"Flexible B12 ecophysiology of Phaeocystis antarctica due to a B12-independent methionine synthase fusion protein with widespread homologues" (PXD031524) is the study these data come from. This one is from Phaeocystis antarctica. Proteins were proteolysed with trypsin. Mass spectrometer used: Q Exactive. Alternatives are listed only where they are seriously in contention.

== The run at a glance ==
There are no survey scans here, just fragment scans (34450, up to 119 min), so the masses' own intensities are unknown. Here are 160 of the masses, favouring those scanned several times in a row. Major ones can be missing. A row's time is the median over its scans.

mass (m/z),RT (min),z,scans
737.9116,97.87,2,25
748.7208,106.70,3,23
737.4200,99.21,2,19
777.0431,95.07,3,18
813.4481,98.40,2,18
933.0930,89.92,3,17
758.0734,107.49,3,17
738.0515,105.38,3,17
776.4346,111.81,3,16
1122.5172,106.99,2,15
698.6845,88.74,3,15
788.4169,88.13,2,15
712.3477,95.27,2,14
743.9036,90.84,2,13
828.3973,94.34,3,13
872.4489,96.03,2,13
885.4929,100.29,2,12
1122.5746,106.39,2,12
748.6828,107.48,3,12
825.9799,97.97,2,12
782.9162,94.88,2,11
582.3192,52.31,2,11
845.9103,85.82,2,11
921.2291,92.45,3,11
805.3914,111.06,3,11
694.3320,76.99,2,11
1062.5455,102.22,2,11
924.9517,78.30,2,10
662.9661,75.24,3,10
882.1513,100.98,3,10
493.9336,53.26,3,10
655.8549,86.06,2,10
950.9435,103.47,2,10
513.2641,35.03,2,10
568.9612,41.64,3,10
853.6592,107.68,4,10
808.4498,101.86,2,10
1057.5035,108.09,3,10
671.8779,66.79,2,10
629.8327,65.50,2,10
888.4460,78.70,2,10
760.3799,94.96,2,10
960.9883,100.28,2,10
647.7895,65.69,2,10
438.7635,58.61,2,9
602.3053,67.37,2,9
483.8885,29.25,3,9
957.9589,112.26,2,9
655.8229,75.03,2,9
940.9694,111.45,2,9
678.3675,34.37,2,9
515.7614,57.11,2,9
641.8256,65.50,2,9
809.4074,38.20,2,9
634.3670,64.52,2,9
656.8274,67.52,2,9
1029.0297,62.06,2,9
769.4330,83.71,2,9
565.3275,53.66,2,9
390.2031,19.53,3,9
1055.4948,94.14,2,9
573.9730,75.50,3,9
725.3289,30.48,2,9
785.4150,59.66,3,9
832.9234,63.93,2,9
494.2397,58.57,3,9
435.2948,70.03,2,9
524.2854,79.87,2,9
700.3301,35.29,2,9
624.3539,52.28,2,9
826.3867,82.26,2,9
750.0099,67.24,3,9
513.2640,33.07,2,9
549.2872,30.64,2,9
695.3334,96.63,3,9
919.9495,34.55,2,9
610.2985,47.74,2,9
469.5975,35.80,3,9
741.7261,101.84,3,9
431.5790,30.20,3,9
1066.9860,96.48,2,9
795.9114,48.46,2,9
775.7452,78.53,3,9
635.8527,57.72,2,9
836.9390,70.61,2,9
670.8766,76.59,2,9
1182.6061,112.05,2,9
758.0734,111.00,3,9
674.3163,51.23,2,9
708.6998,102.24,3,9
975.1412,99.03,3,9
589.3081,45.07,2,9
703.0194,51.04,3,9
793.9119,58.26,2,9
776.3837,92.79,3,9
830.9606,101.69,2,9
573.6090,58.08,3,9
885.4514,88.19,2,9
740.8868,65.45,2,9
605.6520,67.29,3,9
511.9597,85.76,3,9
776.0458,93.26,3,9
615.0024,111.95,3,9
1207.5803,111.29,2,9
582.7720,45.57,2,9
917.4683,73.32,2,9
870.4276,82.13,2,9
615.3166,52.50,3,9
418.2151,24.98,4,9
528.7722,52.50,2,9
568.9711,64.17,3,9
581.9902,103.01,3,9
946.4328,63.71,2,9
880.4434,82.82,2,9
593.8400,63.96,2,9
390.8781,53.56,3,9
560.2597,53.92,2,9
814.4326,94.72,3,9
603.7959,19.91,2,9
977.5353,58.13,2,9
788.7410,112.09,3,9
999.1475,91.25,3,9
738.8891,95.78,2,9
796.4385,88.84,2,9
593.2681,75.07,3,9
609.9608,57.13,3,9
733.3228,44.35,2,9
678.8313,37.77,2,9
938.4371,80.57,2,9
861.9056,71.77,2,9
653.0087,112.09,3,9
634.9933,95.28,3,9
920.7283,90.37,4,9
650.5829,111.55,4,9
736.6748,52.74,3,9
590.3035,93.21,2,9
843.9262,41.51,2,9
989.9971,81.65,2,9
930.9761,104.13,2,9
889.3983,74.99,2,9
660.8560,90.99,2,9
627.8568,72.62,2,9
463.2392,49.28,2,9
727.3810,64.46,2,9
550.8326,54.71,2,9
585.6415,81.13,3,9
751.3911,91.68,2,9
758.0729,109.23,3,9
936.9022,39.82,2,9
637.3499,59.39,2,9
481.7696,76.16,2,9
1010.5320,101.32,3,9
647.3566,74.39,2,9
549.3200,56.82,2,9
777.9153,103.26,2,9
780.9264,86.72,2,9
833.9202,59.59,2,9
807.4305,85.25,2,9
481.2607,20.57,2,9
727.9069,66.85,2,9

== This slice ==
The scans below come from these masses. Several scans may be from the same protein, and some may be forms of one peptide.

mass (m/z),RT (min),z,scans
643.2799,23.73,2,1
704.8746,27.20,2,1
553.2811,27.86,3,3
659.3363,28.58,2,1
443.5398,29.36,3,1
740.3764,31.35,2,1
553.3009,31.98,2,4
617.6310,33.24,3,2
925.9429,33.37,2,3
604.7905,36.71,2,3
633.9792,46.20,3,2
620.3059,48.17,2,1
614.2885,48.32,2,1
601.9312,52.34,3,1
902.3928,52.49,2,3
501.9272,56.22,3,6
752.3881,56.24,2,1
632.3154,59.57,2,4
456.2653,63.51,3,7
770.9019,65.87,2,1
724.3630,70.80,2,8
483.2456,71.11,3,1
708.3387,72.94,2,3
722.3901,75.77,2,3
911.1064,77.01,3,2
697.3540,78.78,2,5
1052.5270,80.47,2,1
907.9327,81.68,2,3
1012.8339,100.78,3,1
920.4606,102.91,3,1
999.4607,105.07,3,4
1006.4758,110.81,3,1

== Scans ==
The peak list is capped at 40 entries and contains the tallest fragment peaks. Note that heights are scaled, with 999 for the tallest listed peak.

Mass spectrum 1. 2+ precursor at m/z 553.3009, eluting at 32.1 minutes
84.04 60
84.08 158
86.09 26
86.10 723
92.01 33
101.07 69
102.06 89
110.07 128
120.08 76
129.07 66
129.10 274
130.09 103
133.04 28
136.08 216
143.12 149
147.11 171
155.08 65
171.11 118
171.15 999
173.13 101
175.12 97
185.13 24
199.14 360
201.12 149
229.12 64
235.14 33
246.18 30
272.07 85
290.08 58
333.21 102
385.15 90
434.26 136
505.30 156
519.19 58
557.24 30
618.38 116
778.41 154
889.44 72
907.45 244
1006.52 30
Peptide call: VVEC(cam)LATSVK
Probability correct: 99%
Peaks accounted for:
  147.11 y1
  246.18 y2
  333.21 y3
  434.26 y4
  505.30 y5
  618.38 y6
  778.41 y7
  907.45 y8
  1006.52 y9
  199.14 b2
  129.10 y1-H2O
  130.09 y1-NH3
  889.44 y8-H2O
  171.15 a2
  185.13 internal LA
  201.12 internal VE-CO
  229.12 internal VE
  272.07 internal EC(cam)-H2O
  290.08 internal EC(cam)
  84.04 immonium E-H2O
  84.08 immonium K-NH3
  86.10 immonium L/I
  102.06 immonium E
  133.04 immonium C(cam)

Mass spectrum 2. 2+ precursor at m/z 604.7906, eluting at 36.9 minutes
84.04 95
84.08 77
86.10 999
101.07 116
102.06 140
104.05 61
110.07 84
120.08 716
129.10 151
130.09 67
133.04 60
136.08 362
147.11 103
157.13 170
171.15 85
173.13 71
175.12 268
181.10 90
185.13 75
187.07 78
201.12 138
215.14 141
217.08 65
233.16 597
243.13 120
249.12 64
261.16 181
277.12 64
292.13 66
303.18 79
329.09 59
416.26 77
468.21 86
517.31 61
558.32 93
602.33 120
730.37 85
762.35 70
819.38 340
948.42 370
Peptide call: LFEGC(cam)GEIQR
Probability correct: 99%
Peaks accounted for:
  175.12 y1
  303.18 y2
  416.26 y3
  602.33 y5
  762.35 y6
  819.38 y7
  948.42 y8
  261.16 b2
  233.16 a2
  187.07 internal EG
  215.14 internal EI-CO
  243.13 internal EI
  249.12 internal FE-CO
  277.12 internal FE
  84.04 immonium E-H2O
  86.10 immonium L/I
  101.07 immonium Q
  102.06 immonium E
  120.08 immonium F
  133.04 immonium C(cam)

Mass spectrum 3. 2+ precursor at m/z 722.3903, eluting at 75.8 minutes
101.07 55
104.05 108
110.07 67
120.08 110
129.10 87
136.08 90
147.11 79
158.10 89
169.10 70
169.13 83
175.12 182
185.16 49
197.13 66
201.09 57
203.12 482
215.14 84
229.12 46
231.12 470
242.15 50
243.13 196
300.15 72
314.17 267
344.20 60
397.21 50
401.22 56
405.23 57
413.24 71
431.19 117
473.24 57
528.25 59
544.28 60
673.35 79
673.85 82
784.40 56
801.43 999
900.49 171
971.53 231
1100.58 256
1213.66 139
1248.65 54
Peptide call: MVIEAVPAVEMVR
Probability correct: 99%
Peaks accounted for:
  175.12 y1
  405.23 y3
  801.43 y7
  401.22 y7(2+)
  900.49 y8
  971.53 y9
  1100.58 y10
  1213.66 y11
  231.12 b2
  344.20 b3
  473.24 b4
  544.28 b5
  784.40 y7-NH3
  203.12 a2
  169.10 internal PA
  169.13 internal VP-CO
  197.13 internal VP
  201.09 internal EA
  215.14 internal IE-CO
  229.12 internal VE
  243.13 internal IE
  300.15 internal EAV
  314.17 internal IEA
  397.21 internal EAVP
  413.24 internal VIEA
  431.19 internal AVEM
  528.25 internal PAVEM
  104.05 immonium M

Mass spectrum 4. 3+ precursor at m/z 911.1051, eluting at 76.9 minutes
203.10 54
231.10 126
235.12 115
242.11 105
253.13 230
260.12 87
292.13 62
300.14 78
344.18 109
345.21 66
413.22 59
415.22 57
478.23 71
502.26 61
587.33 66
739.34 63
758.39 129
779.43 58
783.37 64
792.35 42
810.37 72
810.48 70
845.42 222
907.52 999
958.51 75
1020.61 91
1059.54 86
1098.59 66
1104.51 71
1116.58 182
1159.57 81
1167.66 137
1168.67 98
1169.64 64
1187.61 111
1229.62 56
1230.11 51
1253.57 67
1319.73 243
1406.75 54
Peptide call: EIMEHVAPAGSMYQAGTLSGNPLAMR
Probability correct: 90%
Peaks accounted for:
  587.33 y5
  758.39 y7
  845.42 y8
  958.51 y9
  1116.58 y11
  1187.61 y12
  739.34 b6
  810.37 b7
  1253.57 b12
  1104.51 b11-H2O
  413.22 internal PLAM

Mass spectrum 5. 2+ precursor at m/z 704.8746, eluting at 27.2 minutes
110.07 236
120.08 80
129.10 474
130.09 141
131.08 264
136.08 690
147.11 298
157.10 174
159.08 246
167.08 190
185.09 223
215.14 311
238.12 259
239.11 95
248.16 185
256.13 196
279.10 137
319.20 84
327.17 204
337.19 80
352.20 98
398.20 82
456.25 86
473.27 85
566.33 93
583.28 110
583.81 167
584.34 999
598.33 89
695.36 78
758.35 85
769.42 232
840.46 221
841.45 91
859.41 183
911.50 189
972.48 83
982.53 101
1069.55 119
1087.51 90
Peptide call: ELPSAAAGQPPAATK
Probability correct: 99%
Peaks accounted for:
  147.11 y1
  248.16 y2
  319.20 y3
  584.34 y6
  769.42 y8
  840.46 y9
  911.50 y10
  456.25 y10(2+)
  982.53 y11
  1069.55 y12
  583.81 y13(2+)
  129.10 y1-H2O
  130.09 y1-NH3
  566.33 y6-H2O
  695.36 y7-NH3
  215.14 a2
  131.08 internal SA-CO
  157.10 internal PS-CO
  159.08 internal SA
  167.08 internal PS-H2O
  185.09 internal PS
  238.12 internal PSA-H2O
  256.13 internal PSA
  327.17 internal PSAA
  337.19 internal PPAA
  398.20 internal PSAAA

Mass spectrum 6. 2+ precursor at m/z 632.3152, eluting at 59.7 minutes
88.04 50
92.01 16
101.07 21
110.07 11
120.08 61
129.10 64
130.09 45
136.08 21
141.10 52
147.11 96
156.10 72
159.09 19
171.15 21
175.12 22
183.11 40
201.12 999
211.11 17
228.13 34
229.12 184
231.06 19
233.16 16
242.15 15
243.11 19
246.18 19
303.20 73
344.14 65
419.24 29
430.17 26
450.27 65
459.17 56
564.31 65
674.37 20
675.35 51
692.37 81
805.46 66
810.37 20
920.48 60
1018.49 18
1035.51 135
Peptide call: DIDDIQNFGVK
Probability correct: 99%
Peaks accounted for:
  147.11 y1
  246.18 y2
  303.20 y3
  450.27 y4
  564.31 y5
  692.37 y6
  805.46 y7
  920.48 y8
  1035.51 y9
  229.12 b2
  344.14 b3
  459.17 b4
  129.10 y1-H2O
  130.09 y1-NH3
  675.35 y6-NH3
  1018.49 y9-NH3
  211.11 b2-H2O
  88.04 a1
  201.12 a2
  231.06 internal DD
  242.15 internal IQ
  243.11 internal QN
  101.07 immonium Q
  120.08 immonium F

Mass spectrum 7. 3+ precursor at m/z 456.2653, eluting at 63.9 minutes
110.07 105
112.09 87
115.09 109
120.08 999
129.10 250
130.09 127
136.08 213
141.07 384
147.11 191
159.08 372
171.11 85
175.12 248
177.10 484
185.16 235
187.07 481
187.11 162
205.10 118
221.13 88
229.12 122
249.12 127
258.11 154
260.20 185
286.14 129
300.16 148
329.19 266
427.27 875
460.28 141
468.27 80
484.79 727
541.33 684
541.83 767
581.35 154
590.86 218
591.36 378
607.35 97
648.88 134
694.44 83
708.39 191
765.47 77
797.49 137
Peptide call: no reliable match

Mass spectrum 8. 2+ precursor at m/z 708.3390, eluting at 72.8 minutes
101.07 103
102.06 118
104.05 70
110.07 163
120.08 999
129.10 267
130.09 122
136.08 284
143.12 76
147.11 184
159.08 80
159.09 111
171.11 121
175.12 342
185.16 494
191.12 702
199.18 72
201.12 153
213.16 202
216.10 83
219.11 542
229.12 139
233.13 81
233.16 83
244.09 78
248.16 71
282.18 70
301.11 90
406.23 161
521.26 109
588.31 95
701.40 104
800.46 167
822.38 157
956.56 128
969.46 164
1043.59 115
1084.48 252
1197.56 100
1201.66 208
Peptide call: AFLDFDSVDSATK
Probability correct: 99%
Peaks accounted for:
  147.11 y1
  248.16 y2
  406.23 y4
  521.26 y5
  822.38 y8
  969.46 y9
  1084.48 y10
  1197.56 y11
  219.11 b2
  129.10 y1-H2O
  130.09 y1-NH3
  191.12 a2
  159.08 internal SA
  201.12 internal LD-CO
  229.12 internal LD
  120.08 immonium F

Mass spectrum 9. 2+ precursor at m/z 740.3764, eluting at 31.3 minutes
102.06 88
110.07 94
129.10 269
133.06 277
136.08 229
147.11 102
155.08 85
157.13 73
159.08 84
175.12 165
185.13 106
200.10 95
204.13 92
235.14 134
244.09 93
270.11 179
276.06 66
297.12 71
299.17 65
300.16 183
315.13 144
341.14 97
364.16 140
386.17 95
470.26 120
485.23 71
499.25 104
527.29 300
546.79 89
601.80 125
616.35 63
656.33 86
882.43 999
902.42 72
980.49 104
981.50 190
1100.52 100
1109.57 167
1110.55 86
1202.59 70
Peptide call: LADAGAVPEEPGPTR
Probability correct: 99%
Peaks accounted for:
  175.12 y1
  527.29 y5
  656.33 y6
  882.43 y8
  981.50 y9
  1109.57 y11
  185.13 b2
  300.16 b3
  499.25 b6
  157.13 a2
  155.08 internal PG
  200.10 internal AGA
  244.09 internal DAG
  299.17 internal AGAV
  315.13 internal ADAG
  102.06 immonium E

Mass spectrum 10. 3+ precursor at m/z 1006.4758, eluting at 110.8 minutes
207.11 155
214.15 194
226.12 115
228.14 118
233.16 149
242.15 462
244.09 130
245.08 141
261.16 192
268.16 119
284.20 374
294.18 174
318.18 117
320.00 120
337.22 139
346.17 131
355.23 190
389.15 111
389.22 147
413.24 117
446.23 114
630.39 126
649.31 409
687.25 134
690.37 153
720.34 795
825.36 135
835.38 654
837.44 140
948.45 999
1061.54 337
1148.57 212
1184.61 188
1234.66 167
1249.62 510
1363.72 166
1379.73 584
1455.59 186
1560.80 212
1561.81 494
Peptide call: IFC(cam)TM(ox)GPAC(cam)WDVPTITSLIDAGMNTAR selected as M+3
Probability correct: 65%
Close rivals: IFC(cam)TMGPAC(cam)W(ox)DVPTITSLIDAGMNTAR selected as M+3 (confidence 20%)
Same sequence; the site is what is uncertain.
Peaks accounted for (first sequence):
  649.31 y6
  720.34 y7
  835.38 y8
  948.45 y9
  1061.54 y10
  1148.57 y11
  1249.62 y12
  1560.80 y15
  261.16 b2
  233.16 a2
  226.12 internal GPA
  244.09 internal DAG
  413.24 internal PTIT
  1561.81 y15 13C

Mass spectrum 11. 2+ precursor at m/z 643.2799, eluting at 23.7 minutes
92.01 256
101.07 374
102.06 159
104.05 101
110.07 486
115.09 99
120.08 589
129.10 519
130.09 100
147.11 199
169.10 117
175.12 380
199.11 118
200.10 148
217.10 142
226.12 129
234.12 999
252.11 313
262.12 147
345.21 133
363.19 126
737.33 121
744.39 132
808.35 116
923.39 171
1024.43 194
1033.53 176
Peptide call: NFTDATASDTDK
Probability correct: 99%
Peaks accounted for:
  147.11 y1
  363.19 y3
  737.33 y7
  262.12 b2
  808.35 b8
  923.39 b9
  1024.43 b10
  129.10 y1-H2O
  130.09 y1-NH3
  234.12 a2
  120.08 immonium F

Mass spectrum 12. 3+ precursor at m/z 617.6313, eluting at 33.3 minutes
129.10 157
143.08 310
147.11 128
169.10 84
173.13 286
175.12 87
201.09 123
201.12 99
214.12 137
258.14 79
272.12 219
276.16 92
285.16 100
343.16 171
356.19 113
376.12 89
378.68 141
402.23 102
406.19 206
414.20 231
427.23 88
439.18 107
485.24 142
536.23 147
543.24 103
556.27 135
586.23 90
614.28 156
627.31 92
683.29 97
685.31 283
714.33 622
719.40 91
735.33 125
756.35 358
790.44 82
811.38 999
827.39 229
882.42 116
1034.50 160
Peptide call: AAEAEAAAAAAAAPPPEDEK
Probability correct: 99%
Peaks accounted for:
  147.11 y1
  276.16 y2
  714.33 y6
  811.38 y7
  406.19 y7(2+)
  882.42 y8
  143.08 b2
  272.12 b3
  343.16 b4
  543.24 b6
  614.28 b7
  685.31 b8
  756.35 b9
  827.39 b10
  129.10 y1-H2O
  258.14 y2-H2O
  169.10 internal AP
  201.09 internal AE
  214.12 internal AAA
  285.16 internal AAAA
  439.18 internal PPED
  536.23 internal PPPED

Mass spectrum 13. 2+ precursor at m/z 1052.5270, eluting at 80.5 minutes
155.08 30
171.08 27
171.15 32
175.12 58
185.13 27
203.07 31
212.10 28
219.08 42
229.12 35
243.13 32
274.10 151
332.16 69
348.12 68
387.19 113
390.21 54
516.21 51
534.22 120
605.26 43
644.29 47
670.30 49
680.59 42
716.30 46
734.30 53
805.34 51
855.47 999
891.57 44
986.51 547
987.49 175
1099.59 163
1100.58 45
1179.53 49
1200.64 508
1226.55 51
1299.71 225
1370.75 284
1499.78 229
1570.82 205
Peptide call: SDALM(ox)AEAVTLMPGGVSSPVR
Probability correct: 99%
Peaks accounted for:
  175.12 y1
  855.47 y9
  986.51 y10
  1099.59 y11
  1200.64 y12
  1299.71 y13
  1370.75 y14
  1499.78 y15
  1570.82 y16
  203.07 b2
  274.10 b3
  387.19 b4
  534.22 b5
  605.26 b6
  734.30 b7
  805.34 b8
  516.21 b5-H2O
  670.30 b7-CH4SO
  716.30 b7-H2O
  155.08 internal PG
  185.13 internal AL
  212.10 internal PGG
  219.08 internal M(ox)A
  332.16 internal ALM(ox)
  348.12 internal M(ox)AE

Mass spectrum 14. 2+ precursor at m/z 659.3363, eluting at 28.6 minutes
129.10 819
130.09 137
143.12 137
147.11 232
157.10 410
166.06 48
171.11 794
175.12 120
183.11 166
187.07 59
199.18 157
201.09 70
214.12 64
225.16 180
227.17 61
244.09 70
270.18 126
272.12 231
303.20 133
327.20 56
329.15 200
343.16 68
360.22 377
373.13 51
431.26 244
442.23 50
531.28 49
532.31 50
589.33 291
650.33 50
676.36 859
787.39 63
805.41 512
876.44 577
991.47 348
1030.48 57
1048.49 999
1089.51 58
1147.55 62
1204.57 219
Peptide call: no confident match

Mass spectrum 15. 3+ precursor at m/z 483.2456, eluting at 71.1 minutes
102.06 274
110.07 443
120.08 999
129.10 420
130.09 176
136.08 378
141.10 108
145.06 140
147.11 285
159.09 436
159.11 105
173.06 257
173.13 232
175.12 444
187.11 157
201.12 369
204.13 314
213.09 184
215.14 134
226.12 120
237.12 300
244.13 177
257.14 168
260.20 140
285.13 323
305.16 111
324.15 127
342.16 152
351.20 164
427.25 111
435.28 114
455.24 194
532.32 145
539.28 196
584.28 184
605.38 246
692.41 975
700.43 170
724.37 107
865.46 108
Peptide call: HFGIEPDLSTFGK
Probability correct: 99%
Peaks accounted for:
  147.11 y1
  204.13 y2
  351.20 y3
  539.28 y5
  285.13 b2
  342.16 b3
  455.24 b4
  584.28 b5
  129.10 y1-H2O
  130.09 y1-NH3
  187.11 y2-NH3
  324.15 b3-H2O
  257.14 a2
  427.25 a4
  102.06 immonium E
  110.07 immonium H
  120.08 immonium F

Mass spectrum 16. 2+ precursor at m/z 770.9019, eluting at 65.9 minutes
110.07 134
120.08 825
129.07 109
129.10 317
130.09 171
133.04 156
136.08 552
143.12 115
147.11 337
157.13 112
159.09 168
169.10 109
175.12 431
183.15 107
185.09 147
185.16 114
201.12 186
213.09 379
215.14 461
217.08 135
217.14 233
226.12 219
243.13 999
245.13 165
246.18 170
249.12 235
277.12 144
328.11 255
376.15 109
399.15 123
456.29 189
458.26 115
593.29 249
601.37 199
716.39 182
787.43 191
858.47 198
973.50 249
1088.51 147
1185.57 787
Peptide call: IELPDDAADVEVVR
Probability correct: 90%
Peaks accounted for:
  175.12 y1
  601.37 y5
  716.39 y6
  787.43 y7
  858.47 y8
  973.50 y9
  1088.51 y10
  1185.57 y11
  593.29 y11(2+)
  243.13 b2
  215.14 a2
  185.09 internal PD-CO
  213.09 internal PD
  328.11 internal PDD
  399.15 internal PDDA

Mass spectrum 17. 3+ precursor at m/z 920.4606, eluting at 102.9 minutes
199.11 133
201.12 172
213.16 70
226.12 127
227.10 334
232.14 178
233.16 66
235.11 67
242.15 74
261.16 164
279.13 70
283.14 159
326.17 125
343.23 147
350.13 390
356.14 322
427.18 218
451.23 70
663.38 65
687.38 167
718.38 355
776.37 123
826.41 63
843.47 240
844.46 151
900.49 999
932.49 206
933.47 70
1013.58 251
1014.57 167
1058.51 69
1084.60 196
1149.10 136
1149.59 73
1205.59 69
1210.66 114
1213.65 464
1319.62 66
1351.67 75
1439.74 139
Peptide call: IFMGNVNPNAFNPEEALGGVNIVEGR selected as M+1
Probability correct: 90%
Peaks accounted for:
  232.14 y2
  687.38 y6
  843.47 y8
  900.49 y9
  1013.58 y10
  1084.60 y11
  1213.65 y12
  1439.74 y14
  261.16 b2
  776.37 b7
  1058.51 b10
  1205.59 b11
  1319.62 b12
  233.16 a2
  199.11 internal PE-CO
  213.16 internal IV
  227.10 internal PE
  242.15 internal ALG
  283.14 internal PNA
  356.14 internal PEE
  427.18 internal PEEA

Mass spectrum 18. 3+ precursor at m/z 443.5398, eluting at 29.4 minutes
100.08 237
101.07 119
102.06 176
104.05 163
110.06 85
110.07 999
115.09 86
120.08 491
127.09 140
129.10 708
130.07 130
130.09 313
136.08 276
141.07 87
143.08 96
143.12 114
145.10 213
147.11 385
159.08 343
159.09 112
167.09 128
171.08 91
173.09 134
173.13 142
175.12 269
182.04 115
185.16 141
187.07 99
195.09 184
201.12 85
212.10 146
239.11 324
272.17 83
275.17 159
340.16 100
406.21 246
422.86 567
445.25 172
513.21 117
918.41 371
Peptide call: ATTHPNWDMGAK
Probability correct: 90%
Peaks accounted for:
  147.11 y1
  275.17 y3
  406.21 y4
  918.41 y8
  173.09 b2
  129.10 y1-H2O
  130.09 y1-NH3
  201.12 y2-NH3
  145.10 a2
  340.16 internal TTH
  513.21 internal PNWD
  104.05 immonium M
  110.07 immonium H
  159.09 immonium W

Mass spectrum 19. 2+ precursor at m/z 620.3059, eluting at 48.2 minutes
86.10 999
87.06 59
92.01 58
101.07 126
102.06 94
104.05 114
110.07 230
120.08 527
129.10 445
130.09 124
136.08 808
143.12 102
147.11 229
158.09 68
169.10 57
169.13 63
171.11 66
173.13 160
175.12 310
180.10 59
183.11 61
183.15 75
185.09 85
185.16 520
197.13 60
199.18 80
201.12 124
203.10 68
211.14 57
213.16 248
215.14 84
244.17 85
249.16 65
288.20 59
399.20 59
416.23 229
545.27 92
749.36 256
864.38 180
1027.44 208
Peptide call: VLYDGFEPSGR
Probability correct: 99%
Peaks accounted for:
  175.12 y1
  416.23 y4
  545.27 y5
  749.36 y7
  864.38 y8
  1027.44 y9
  213.16 b2
  158.09 y1-NH3
  399.20 y4-NH3
  185.16 a2
  185.09 internal PS
  86.10 immonium L/I
  102.06 immonium E
  120.08 immonium F
  136.08 immonium Y

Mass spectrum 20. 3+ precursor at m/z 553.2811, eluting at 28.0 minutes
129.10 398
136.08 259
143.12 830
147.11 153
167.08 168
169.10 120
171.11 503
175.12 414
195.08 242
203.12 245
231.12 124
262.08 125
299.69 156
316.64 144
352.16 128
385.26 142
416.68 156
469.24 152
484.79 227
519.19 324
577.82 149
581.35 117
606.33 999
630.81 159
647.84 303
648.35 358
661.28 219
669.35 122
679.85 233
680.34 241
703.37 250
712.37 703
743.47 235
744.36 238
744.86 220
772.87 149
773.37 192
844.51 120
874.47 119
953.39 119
Peptide call: AVEM(ox)GGEQLEGRPIR
Probability correct: 99%
Peaks accounted for:
  175.12 y1
  385.26 y3
  299.69 y5(2+)
  484.79 y8(2+)
  577.82 y10(2+)
  606.33 y11(2+)
  679.85 y12(2+)
  744.36 y13(2+)
  171.11 b2
  581.35 y5-NH3
  647.84 y12-CH4SO(2+)
  712.37 y13-CH4SO(2+)
  143.12 a2
  262.08 internal M(ox)GG
  648.35 y12-CH4SO(2+) 13C
  680.34 y12(2+) 13C

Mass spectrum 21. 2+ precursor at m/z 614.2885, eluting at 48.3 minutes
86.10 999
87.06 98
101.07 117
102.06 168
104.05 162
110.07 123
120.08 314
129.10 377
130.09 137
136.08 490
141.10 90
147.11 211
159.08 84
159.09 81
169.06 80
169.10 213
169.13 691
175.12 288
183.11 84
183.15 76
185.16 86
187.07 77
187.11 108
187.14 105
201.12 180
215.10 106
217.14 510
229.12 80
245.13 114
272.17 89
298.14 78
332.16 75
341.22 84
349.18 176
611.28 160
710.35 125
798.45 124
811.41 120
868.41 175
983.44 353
Peptide call: LMDGTVFDSSR
Probability correct: 99%
Peaks accounted for:
  175.12 y1
  349.18 y3
  611.28 y5
  710.35 y6
  811.41 y7
  868.41 y8
  983.44 y9
  245.13 b2
  217.14 a2
  332.16 a3
  159.08 internal GT
  183.11 internal TV-H2O
  201.12 internal TV
  86.10 immonium L/I
  104.05 immonium M
  120.08 immonium F

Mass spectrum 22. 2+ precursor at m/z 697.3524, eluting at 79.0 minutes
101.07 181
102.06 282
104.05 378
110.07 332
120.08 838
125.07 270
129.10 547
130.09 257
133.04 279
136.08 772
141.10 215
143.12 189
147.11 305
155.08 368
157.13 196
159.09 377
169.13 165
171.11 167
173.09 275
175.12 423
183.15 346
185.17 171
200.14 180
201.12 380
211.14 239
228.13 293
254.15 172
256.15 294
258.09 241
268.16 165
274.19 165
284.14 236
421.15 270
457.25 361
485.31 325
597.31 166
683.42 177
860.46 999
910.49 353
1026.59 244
Peptide call: YPC(cam)IPLAFEAGR
Probability correct: 90%
Peaks accounted for:
  175.12 y1
  860.46 y8
  421.15 b3
  102.06 immonium E
  120.08 immonium F
  133.04 immonium C(cam)
  136.08 immonium Y

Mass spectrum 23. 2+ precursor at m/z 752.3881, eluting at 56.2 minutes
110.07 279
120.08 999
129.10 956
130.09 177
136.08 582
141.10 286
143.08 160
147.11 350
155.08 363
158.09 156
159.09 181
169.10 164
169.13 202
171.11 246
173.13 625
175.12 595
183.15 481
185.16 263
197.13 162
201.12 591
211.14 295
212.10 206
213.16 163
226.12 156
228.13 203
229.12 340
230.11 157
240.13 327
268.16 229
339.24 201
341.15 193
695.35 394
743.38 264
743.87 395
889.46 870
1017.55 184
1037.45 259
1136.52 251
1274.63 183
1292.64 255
Peptide call: QTGAEKPLMEIMR
Probability correct: 90%
Peaks accounted for:
  175.12 y1
  889.46 y7
  1017.55 y8
  230.11 b2
  158.09 y1-NH3
  212.10 b2-H2O
  341.15 b4-NH3
  743.38 precursor-H2O(2+)
  743.87 precursor-NH3(2+)
  339.24 internal KPL

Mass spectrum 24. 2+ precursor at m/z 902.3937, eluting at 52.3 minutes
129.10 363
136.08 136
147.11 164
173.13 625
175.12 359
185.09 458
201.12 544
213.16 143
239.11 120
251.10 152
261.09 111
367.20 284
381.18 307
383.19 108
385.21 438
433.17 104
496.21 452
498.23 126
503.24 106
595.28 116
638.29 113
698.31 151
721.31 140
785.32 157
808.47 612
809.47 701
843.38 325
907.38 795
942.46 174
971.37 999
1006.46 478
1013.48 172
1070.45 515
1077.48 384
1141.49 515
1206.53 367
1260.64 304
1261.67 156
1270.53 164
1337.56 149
Peptide call: SITTMEAVGEM(ox)AADM(ox)SK
Probability correct: 99%
Peaks accounted for:
  147.11 y1
  381.18 y3
  496.21 y4
  638.29 y6
  785.32 y7
  971.37 y9
  1070.45 y10
  1141.49 y11
  1270.53 y12
  201.12 b2
  129.10 y1-H2O
  503.24 y5-CH4SO
  721.31 y7-CH4SO
  907.38 y9-CH4SO
  1006.46 y10-CH4SO
  1077.48 y11-CH4SO
  1206.53 y12-CH4SO
  385.21 b4-H2O
  173.13 a2
  433.17 internal TMEA

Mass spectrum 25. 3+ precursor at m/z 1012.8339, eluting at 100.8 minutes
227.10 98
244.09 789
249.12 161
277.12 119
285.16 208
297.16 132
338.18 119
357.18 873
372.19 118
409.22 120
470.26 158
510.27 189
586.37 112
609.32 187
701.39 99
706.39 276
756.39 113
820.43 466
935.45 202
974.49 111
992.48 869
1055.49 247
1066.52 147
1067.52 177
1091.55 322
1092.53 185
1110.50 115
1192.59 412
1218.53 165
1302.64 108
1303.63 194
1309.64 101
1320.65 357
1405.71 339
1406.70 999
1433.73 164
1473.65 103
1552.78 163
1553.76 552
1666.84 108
Peptide call: NGISPAQNMAAYLGGSAIQTVGDNPVTAYR
Probability correct: 98%
Peaks accounted for:
  338.18 y2
  409.22 y3
  510.27 y4
  706.39 y6
  820.43 y7
  935.45 y8
  992.48 y9
  1091.55 y10
  1192.59 y11
  1320.65 y12
  1433.73 y13
  285.16 b3
  372.19 b4
  1055.49 b11
  1302.64 y12-H2O
  1303.63 y12-NH3
  297.16 internal PAQ

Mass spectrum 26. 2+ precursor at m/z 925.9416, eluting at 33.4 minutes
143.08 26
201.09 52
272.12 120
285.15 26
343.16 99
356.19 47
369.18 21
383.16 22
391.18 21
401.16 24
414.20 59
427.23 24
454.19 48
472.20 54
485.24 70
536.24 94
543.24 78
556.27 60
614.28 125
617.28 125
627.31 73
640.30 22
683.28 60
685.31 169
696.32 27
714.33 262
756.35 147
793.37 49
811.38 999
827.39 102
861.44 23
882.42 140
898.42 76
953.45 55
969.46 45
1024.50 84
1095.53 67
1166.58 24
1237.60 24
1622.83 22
Same neutral mass as scan 12, at another charge and at about the same time. The peaks in common include scan 12's b6, b7, b8, b9, b10, y6, y7 and y8.
Peptide call: AAEAEAAAAAAAAPPPEDEK
Probability correct: 99%
Peaks accounted for:
  391.18 y3
  617.28 y5
  714.33 y6
  811.38 y7
  882.42 y8
  953.45 y9
  1024.50 y10
  1095.53 y11
  1166.58 y12
  1237.60 y13
  143.08 b2
  272.12 b3
  343.16 b4
  472.20 b5
  543.24 b6
  614.28 b7
  685.31 b8
  756.35 b9
  827.39 b10
  898.42 b11
  969.46 b12
  696.32 y6-H2O
  793.37 y7-H2O
  454.19 b5-H2O
  201.09 internal AE
  285.15 internal AAAA
  401.16 internal AEAE
  536.24 internal PPPED

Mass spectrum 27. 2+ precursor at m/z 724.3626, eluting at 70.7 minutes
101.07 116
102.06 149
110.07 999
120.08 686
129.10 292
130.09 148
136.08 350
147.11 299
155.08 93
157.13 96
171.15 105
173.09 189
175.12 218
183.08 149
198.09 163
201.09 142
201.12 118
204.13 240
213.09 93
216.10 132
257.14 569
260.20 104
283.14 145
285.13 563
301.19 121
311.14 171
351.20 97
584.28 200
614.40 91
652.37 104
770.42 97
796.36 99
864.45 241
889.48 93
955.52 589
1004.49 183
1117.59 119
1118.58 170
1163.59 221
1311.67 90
Same neutral mass as scan 15, in a different charge state and at about the same time. The peaks in common include that scan's b2, b5, y1, y2 and y3.
Peptide call: HFGIEPDLSTFGK
Probability correct: 99%
Peaks accounted for:
  147.11 y1
  204.13 y2
  351.20 y3
  652.37 y6
  864.45 y8
  1163.59 y11
  285.13 b2
  584.28 b5
  796.36 b7
  129.10 y1-H2O
  130.09 y1-NH3
  257.14 a2
  201.12 internal LS
  213.09 internal PD
  102.06 immonium E
  110.07 immonium H
  120.08 immonium F

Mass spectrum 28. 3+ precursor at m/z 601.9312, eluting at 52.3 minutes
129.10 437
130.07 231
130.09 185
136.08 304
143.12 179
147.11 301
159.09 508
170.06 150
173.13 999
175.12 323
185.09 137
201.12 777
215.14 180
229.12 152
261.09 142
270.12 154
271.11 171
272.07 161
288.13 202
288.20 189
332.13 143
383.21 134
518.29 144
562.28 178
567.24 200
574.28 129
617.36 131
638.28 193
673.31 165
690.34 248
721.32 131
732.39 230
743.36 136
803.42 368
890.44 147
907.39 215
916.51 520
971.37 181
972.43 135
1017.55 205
Same neutral mass as scan 24, at another charge and at about the same time. The peaks in common include scan 24's b2, y1, y6 and y9.
Peptide call: SITTMEAVGEM(ox)AADM(ox)SK
Probability correct: 85%
Peaks accounted for:
  147.11 y1
  567.24 y5
  638.28 y6
  971.37 y9
  201.12 b2
  890.44 b9
  129.10 y1-H2O
  130.09 y1-NH3
  574.28 y6-CH4SO
  721.32 y7-CH4SO
  173.13 a2
  332.13 internal MEA

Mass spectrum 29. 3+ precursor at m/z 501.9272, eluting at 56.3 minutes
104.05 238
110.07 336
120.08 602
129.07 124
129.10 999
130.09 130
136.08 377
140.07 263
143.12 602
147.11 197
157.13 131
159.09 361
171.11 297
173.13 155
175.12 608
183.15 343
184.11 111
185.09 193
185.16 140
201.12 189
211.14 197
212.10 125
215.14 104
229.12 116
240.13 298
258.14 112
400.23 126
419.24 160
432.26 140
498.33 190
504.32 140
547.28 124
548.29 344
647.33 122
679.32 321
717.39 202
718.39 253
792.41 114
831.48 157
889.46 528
Peptide call: QTGAEKPLMEIMR
Probability correct: 99%
Peaks accounted for:
  175.12 y1
  419.24 y3
  548.29 y4
  679.32 y5
  792.41 y6
  889.46 y7
  212.10 b2-H2O
  104.05 immonium M

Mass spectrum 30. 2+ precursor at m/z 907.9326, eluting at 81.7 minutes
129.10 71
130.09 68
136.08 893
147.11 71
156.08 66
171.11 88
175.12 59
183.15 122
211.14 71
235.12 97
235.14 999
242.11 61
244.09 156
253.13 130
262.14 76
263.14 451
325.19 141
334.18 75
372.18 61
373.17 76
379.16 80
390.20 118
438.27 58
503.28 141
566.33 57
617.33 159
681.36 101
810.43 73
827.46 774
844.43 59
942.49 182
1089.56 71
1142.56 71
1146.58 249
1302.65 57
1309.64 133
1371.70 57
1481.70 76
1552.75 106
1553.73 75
Peptide call: YVAGDYGFDPLNLQDK
Probability correct: 99%
Peaks accounted for:
  147.11 y1
  262.14 y2
  390.20 y3
  503.28 y4
  617.33 y5
  827.46 y7
  942.49 y8
  1089.56 y9
  1146.58 y10
  1309.64 y11
  263.14 b2
  334.18 b3
  1553.73 b14
  129.10 y1-H2O
  130.09 y1-NH3
  372.18 y3-H2O
  373.17 y3-NH3
  810.43 y7-NH3
  235.14 a2
  171.11 internal VA
  183.15 internal PL-CO
  211.14 internal PL
  244.09 internal QD
  325.19 internal PLN
  438.27 internal PLNL
  566.33 internal PLNLQ
  681.36 internal PLNLQD
  136.08 immonium Y

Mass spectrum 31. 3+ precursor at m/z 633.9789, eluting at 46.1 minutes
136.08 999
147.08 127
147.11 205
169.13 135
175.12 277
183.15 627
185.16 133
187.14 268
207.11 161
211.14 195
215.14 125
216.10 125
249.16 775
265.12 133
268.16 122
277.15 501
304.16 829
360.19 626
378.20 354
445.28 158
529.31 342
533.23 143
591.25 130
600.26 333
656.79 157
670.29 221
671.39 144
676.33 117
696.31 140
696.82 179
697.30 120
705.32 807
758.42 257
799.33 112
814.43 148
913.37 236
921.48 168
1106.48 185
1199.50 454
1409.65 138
Peptide call: LYTIPIGTQNEHNDER
Probability correct: 99%
Peaks accounted for:
  175.12 y1
  304.16 y2
  533.23 y4
  670.29 y5
  799.33 y6
  913.37 y7
  1199.50 y10
  600.26 y10(2+)
  656.79 y11(2+)
  1409.65 y12
  705.32 y12(2+)
  277.15 b2
  378.20 b3
  591.25 y10-H2O(2+)
  696.31 y12-H2O(2+)
  696.82 y12-NH3(2+)
  360.19 b3-H2O
  249.16 a2
  183.15 internal IP-CO
  187.14 internal TI-CO
  211.14 internal IP
  215.14 internal TI
  265.12 internal YT
  268.16 internal PIG
  136.08 immonium Y
Another precursor seems to contribute: SSGDYSAAPWVK, 2+, precursor 634.30. Ions: y1 147.11, y4 529.31, y6 671.39, y7 758.42, y8 921.48

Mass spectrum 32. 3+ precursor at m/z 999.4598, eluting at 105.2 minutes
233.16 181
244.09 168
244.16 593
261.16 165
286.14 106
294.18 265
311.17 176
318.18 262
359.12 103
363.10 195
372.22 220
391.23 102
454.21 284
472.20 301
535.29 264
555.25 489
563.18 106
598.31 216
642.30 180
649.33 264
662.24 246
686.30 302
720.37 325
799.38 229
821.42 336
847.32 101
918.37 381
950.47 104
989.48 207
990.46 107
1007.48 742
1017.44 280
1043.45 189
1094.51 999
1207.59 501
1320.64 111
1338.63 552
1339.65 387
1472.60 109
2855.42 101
Peptide call: AEC(cam)SDVANAVLDGADAVMLSGETANGSFPK
Probability correct: 99%
Peaks accounted for:
  244.16 y2
  391.23 y3
  535.29 y5
  649.33 y6
  720.37 y7
  821.42 y8
  950.47 y9
  1007.48 y10
  1094.51 y11
  1207.59 y12
  1338.63 y13
  990.46 y20(2+)
  563.18 b5
  662.24 b6
  847.32 b8
  918.37 b9
  1017.44 b10
  989.48 y10-H2O
  1320.64 y13-H2O
  244.09 internal DGA
  286.14 internal DVA
  359.12 internal DGAD
  363.10 internal C(cam)SD

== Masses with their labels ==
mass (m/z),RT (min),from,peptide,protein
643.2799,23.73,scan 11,NFTDATASDTDK,"glutamate-1-semialdehyde 2,1-aminomutase (A0A7S0F5C6)"
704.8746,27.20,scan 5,ELPSAAAGQPPAATK,tyrosine--tRNA ligase (A0A7S0EEZ0)
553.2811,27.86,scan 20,AVEM(ox)GGEQLEGRPIR,RRM domain-containing protein (A0A7S0I2A3)
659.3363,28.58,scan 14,unlabelled,-
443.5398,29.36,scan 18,ATTHPNWDMGAK,"1-deoxy-D-xylulose 5-phosphate reductoisomerase, apicoplastic (A0A7S0I114)"
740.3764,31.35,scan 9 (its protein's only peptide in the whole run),LADAGAVPEEPGPTR,Uncharacterized protein (A0A7S0HKR3) (rests on one peptide)
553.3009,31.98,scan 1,VVEC(cam)LATSVK,Pyruvate kinase (A0A7S0EFE3)
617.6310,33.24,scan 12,AAEAEAAAAAAAAPPPEDEK,RRM domain-containing protein (A0A7S0I2A3)
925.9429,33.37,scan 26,AAEAEAAAAAAAAPPPEDEK,RRM domain-containing protein (A0A7S0I2A3)
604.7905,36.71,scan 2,LFEGC(cam)GEIQR,RRM domain-containing protein (A0A7S0I2A3)
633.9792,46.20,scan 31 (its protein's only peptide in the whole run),LYTIPIGTQNEHNDER,Uncharacterized protein (A0A7S0HAM3) (rests on one peptide)
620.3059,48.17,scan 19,VLYDGFEPSGR,tyrosine--tRNA ligase (A0A7S0EEZ0)
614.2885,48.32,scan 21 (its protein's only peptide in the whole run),LMDGTVFDSSR,peptidylprolyl isomerase (A0A7S0EZY9) (rests on one peptide)
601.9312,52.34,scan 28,SITTMEAVGEM(ox)AADM(ox)SK,Uncharacterized protein (A0A7S0EL28)
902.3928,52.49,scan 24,SITTMEAVGEM(ox)AADM(ox)SK,Uncharacterized protein (A0A7S0EL28)
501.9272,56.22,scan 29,QTGAEKPLMEIMR,Uncharacterized protein (A0A7S0EL28)
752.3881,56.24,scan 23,QTGAEKPLMEIMR,Uncharacterized protein (A0A7S0EL28)
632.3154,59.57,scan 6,DIDDIQNFGVK,Pyruvate kinase (A0A7S0EFE3)
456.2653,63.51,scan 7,unlabelled,-
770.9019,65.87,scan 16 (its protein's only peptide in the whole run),IELPDDAADVEVVR,"D-arabinono-1,4-lactone oxidase C-terminal domain-containing protein (A0A7S0DY42) (rests on one peptide)"
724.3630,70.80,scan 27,HFGIEPDLSTFGK,"glutamate-1-semialdehyde 2,1-aminomutase (A0A7S0F5C6)"
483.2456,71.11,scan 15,HFGIEPDLSTFGK,"glutamate-1-semialdehyde 2,1-aminomutase (A0A7S0F5C6)"
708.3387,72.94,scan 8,AFLDFDSVDSATK,RRM domain-containing protein (A0A7S0I2A3)
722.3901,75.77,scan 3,MVIEAVPAVEMVR,"glutamate-1-semialdehyde 2,1-aminomutase (A0A7S0F5C6)"
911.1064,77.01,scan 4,EIMEHVAPAGSMYQAGTLSGNPLAMR,"glutamate-1-semialdehyde 2,1-aminomutase (A0A7S0F5C6)"
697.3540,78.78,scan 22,YPC(cam)IPLAFEAGR,"1-deoxy-D-xylulose 5-phosphate reductoisomerase, apicoplastic (A0A7S0I114)"
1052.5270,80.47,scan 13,SDALM(ox)AEAVTLMPGGVSSPVR,"glutamate-1-semialdehyde 2,1-aminomutase (A0A7S0F5C6)"
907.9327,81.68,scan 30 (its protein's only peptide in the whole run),YVAGDYGFDPLNLQDK,Uncharacterized protein (A0A7S0NFV5) (rests on one peptide)
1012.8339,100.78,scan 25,NGISPAQNMAAYLGGSAIQTVGDNPVTAYR,Uncharacterized protein (A0A7S0EL28)
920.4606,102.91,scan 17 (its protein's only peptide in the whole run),IFMGNVNPNAFNPEEALGGVNIVEGR selected as M+1,Uncharacterized protein (A0A7S0HAM3) (rests on one peptide)
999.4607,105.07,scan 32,AEC(cam)SDVANAVLDGADAVMLSGETANGSFPK,Pyruvate kinase (A0A7S0EFE3)
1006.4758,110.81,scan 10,IFC(cam)TM(ox)GPAC(cam)WDVPTITSLIDAGMNTAR selected as M+3 (site uncertain),Pyruvate kinase (A0A7S0EFE3)

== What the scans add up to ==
- Scans 1, 6, 10 and 32: 4 peptides of Pyruvate kinase (PANT1444_LOCUS8040, A0A7S0EFE3). These scans cover residues 9-35, 140-149, 180-190 and 299-328 of its 519 residues.
- Scans 2, 8, 12, 20 and 26: 4 peptides of RRM domain-containing protein (PANT1444_LOCUS19668, A0A7S0I2A3). These scans cover residues 54-73, 238-247, 261-273 and 383-397 of its 417 residues.
- Scans 3, 4, 11, 13, 15 and 27: 5 peptides of glutamate-1-semialdehyde 2,1-aminomutase (PANT1444_LOCUS16460, A0A7S0F5C6). These scans cover residues 51-71, 145-157, 300-312, 328-353 and 413-424 of its 472 residues.
- Scans 5 and 19: 2 peptides of tyrosine--tRNA ligase (PANT1444_LOCUS7241, A0A7S0EEZ0). These scans cover residues 19-33 and 95-105 of its 776 residues.
- Scans 17 and 31: 2 peptides of Uncharacterized protein (PANT1444_LOCUS1888, A0A7S0HAM3). These scans cover residues 162-187 and 201-216 of its 280 residues.
- Scans 18 and 22: 2 peptides of 1-deoxy-D-xylulose 5-phosphate reductoisomerase, apicoplastic (PANT1444_LOCUS19173, A0A7S0I114). These scans cover residues 405-416 and 519-530 of its 609 residues.
- Scans 23, 24, 25, 28 and 29: 3 peptides of Uncharacterized protein (PANT1444_LOCUS8833, A0A7S0EL28). These scans cover residues 30-59, 163-175 and 264-280 of its 302 residues.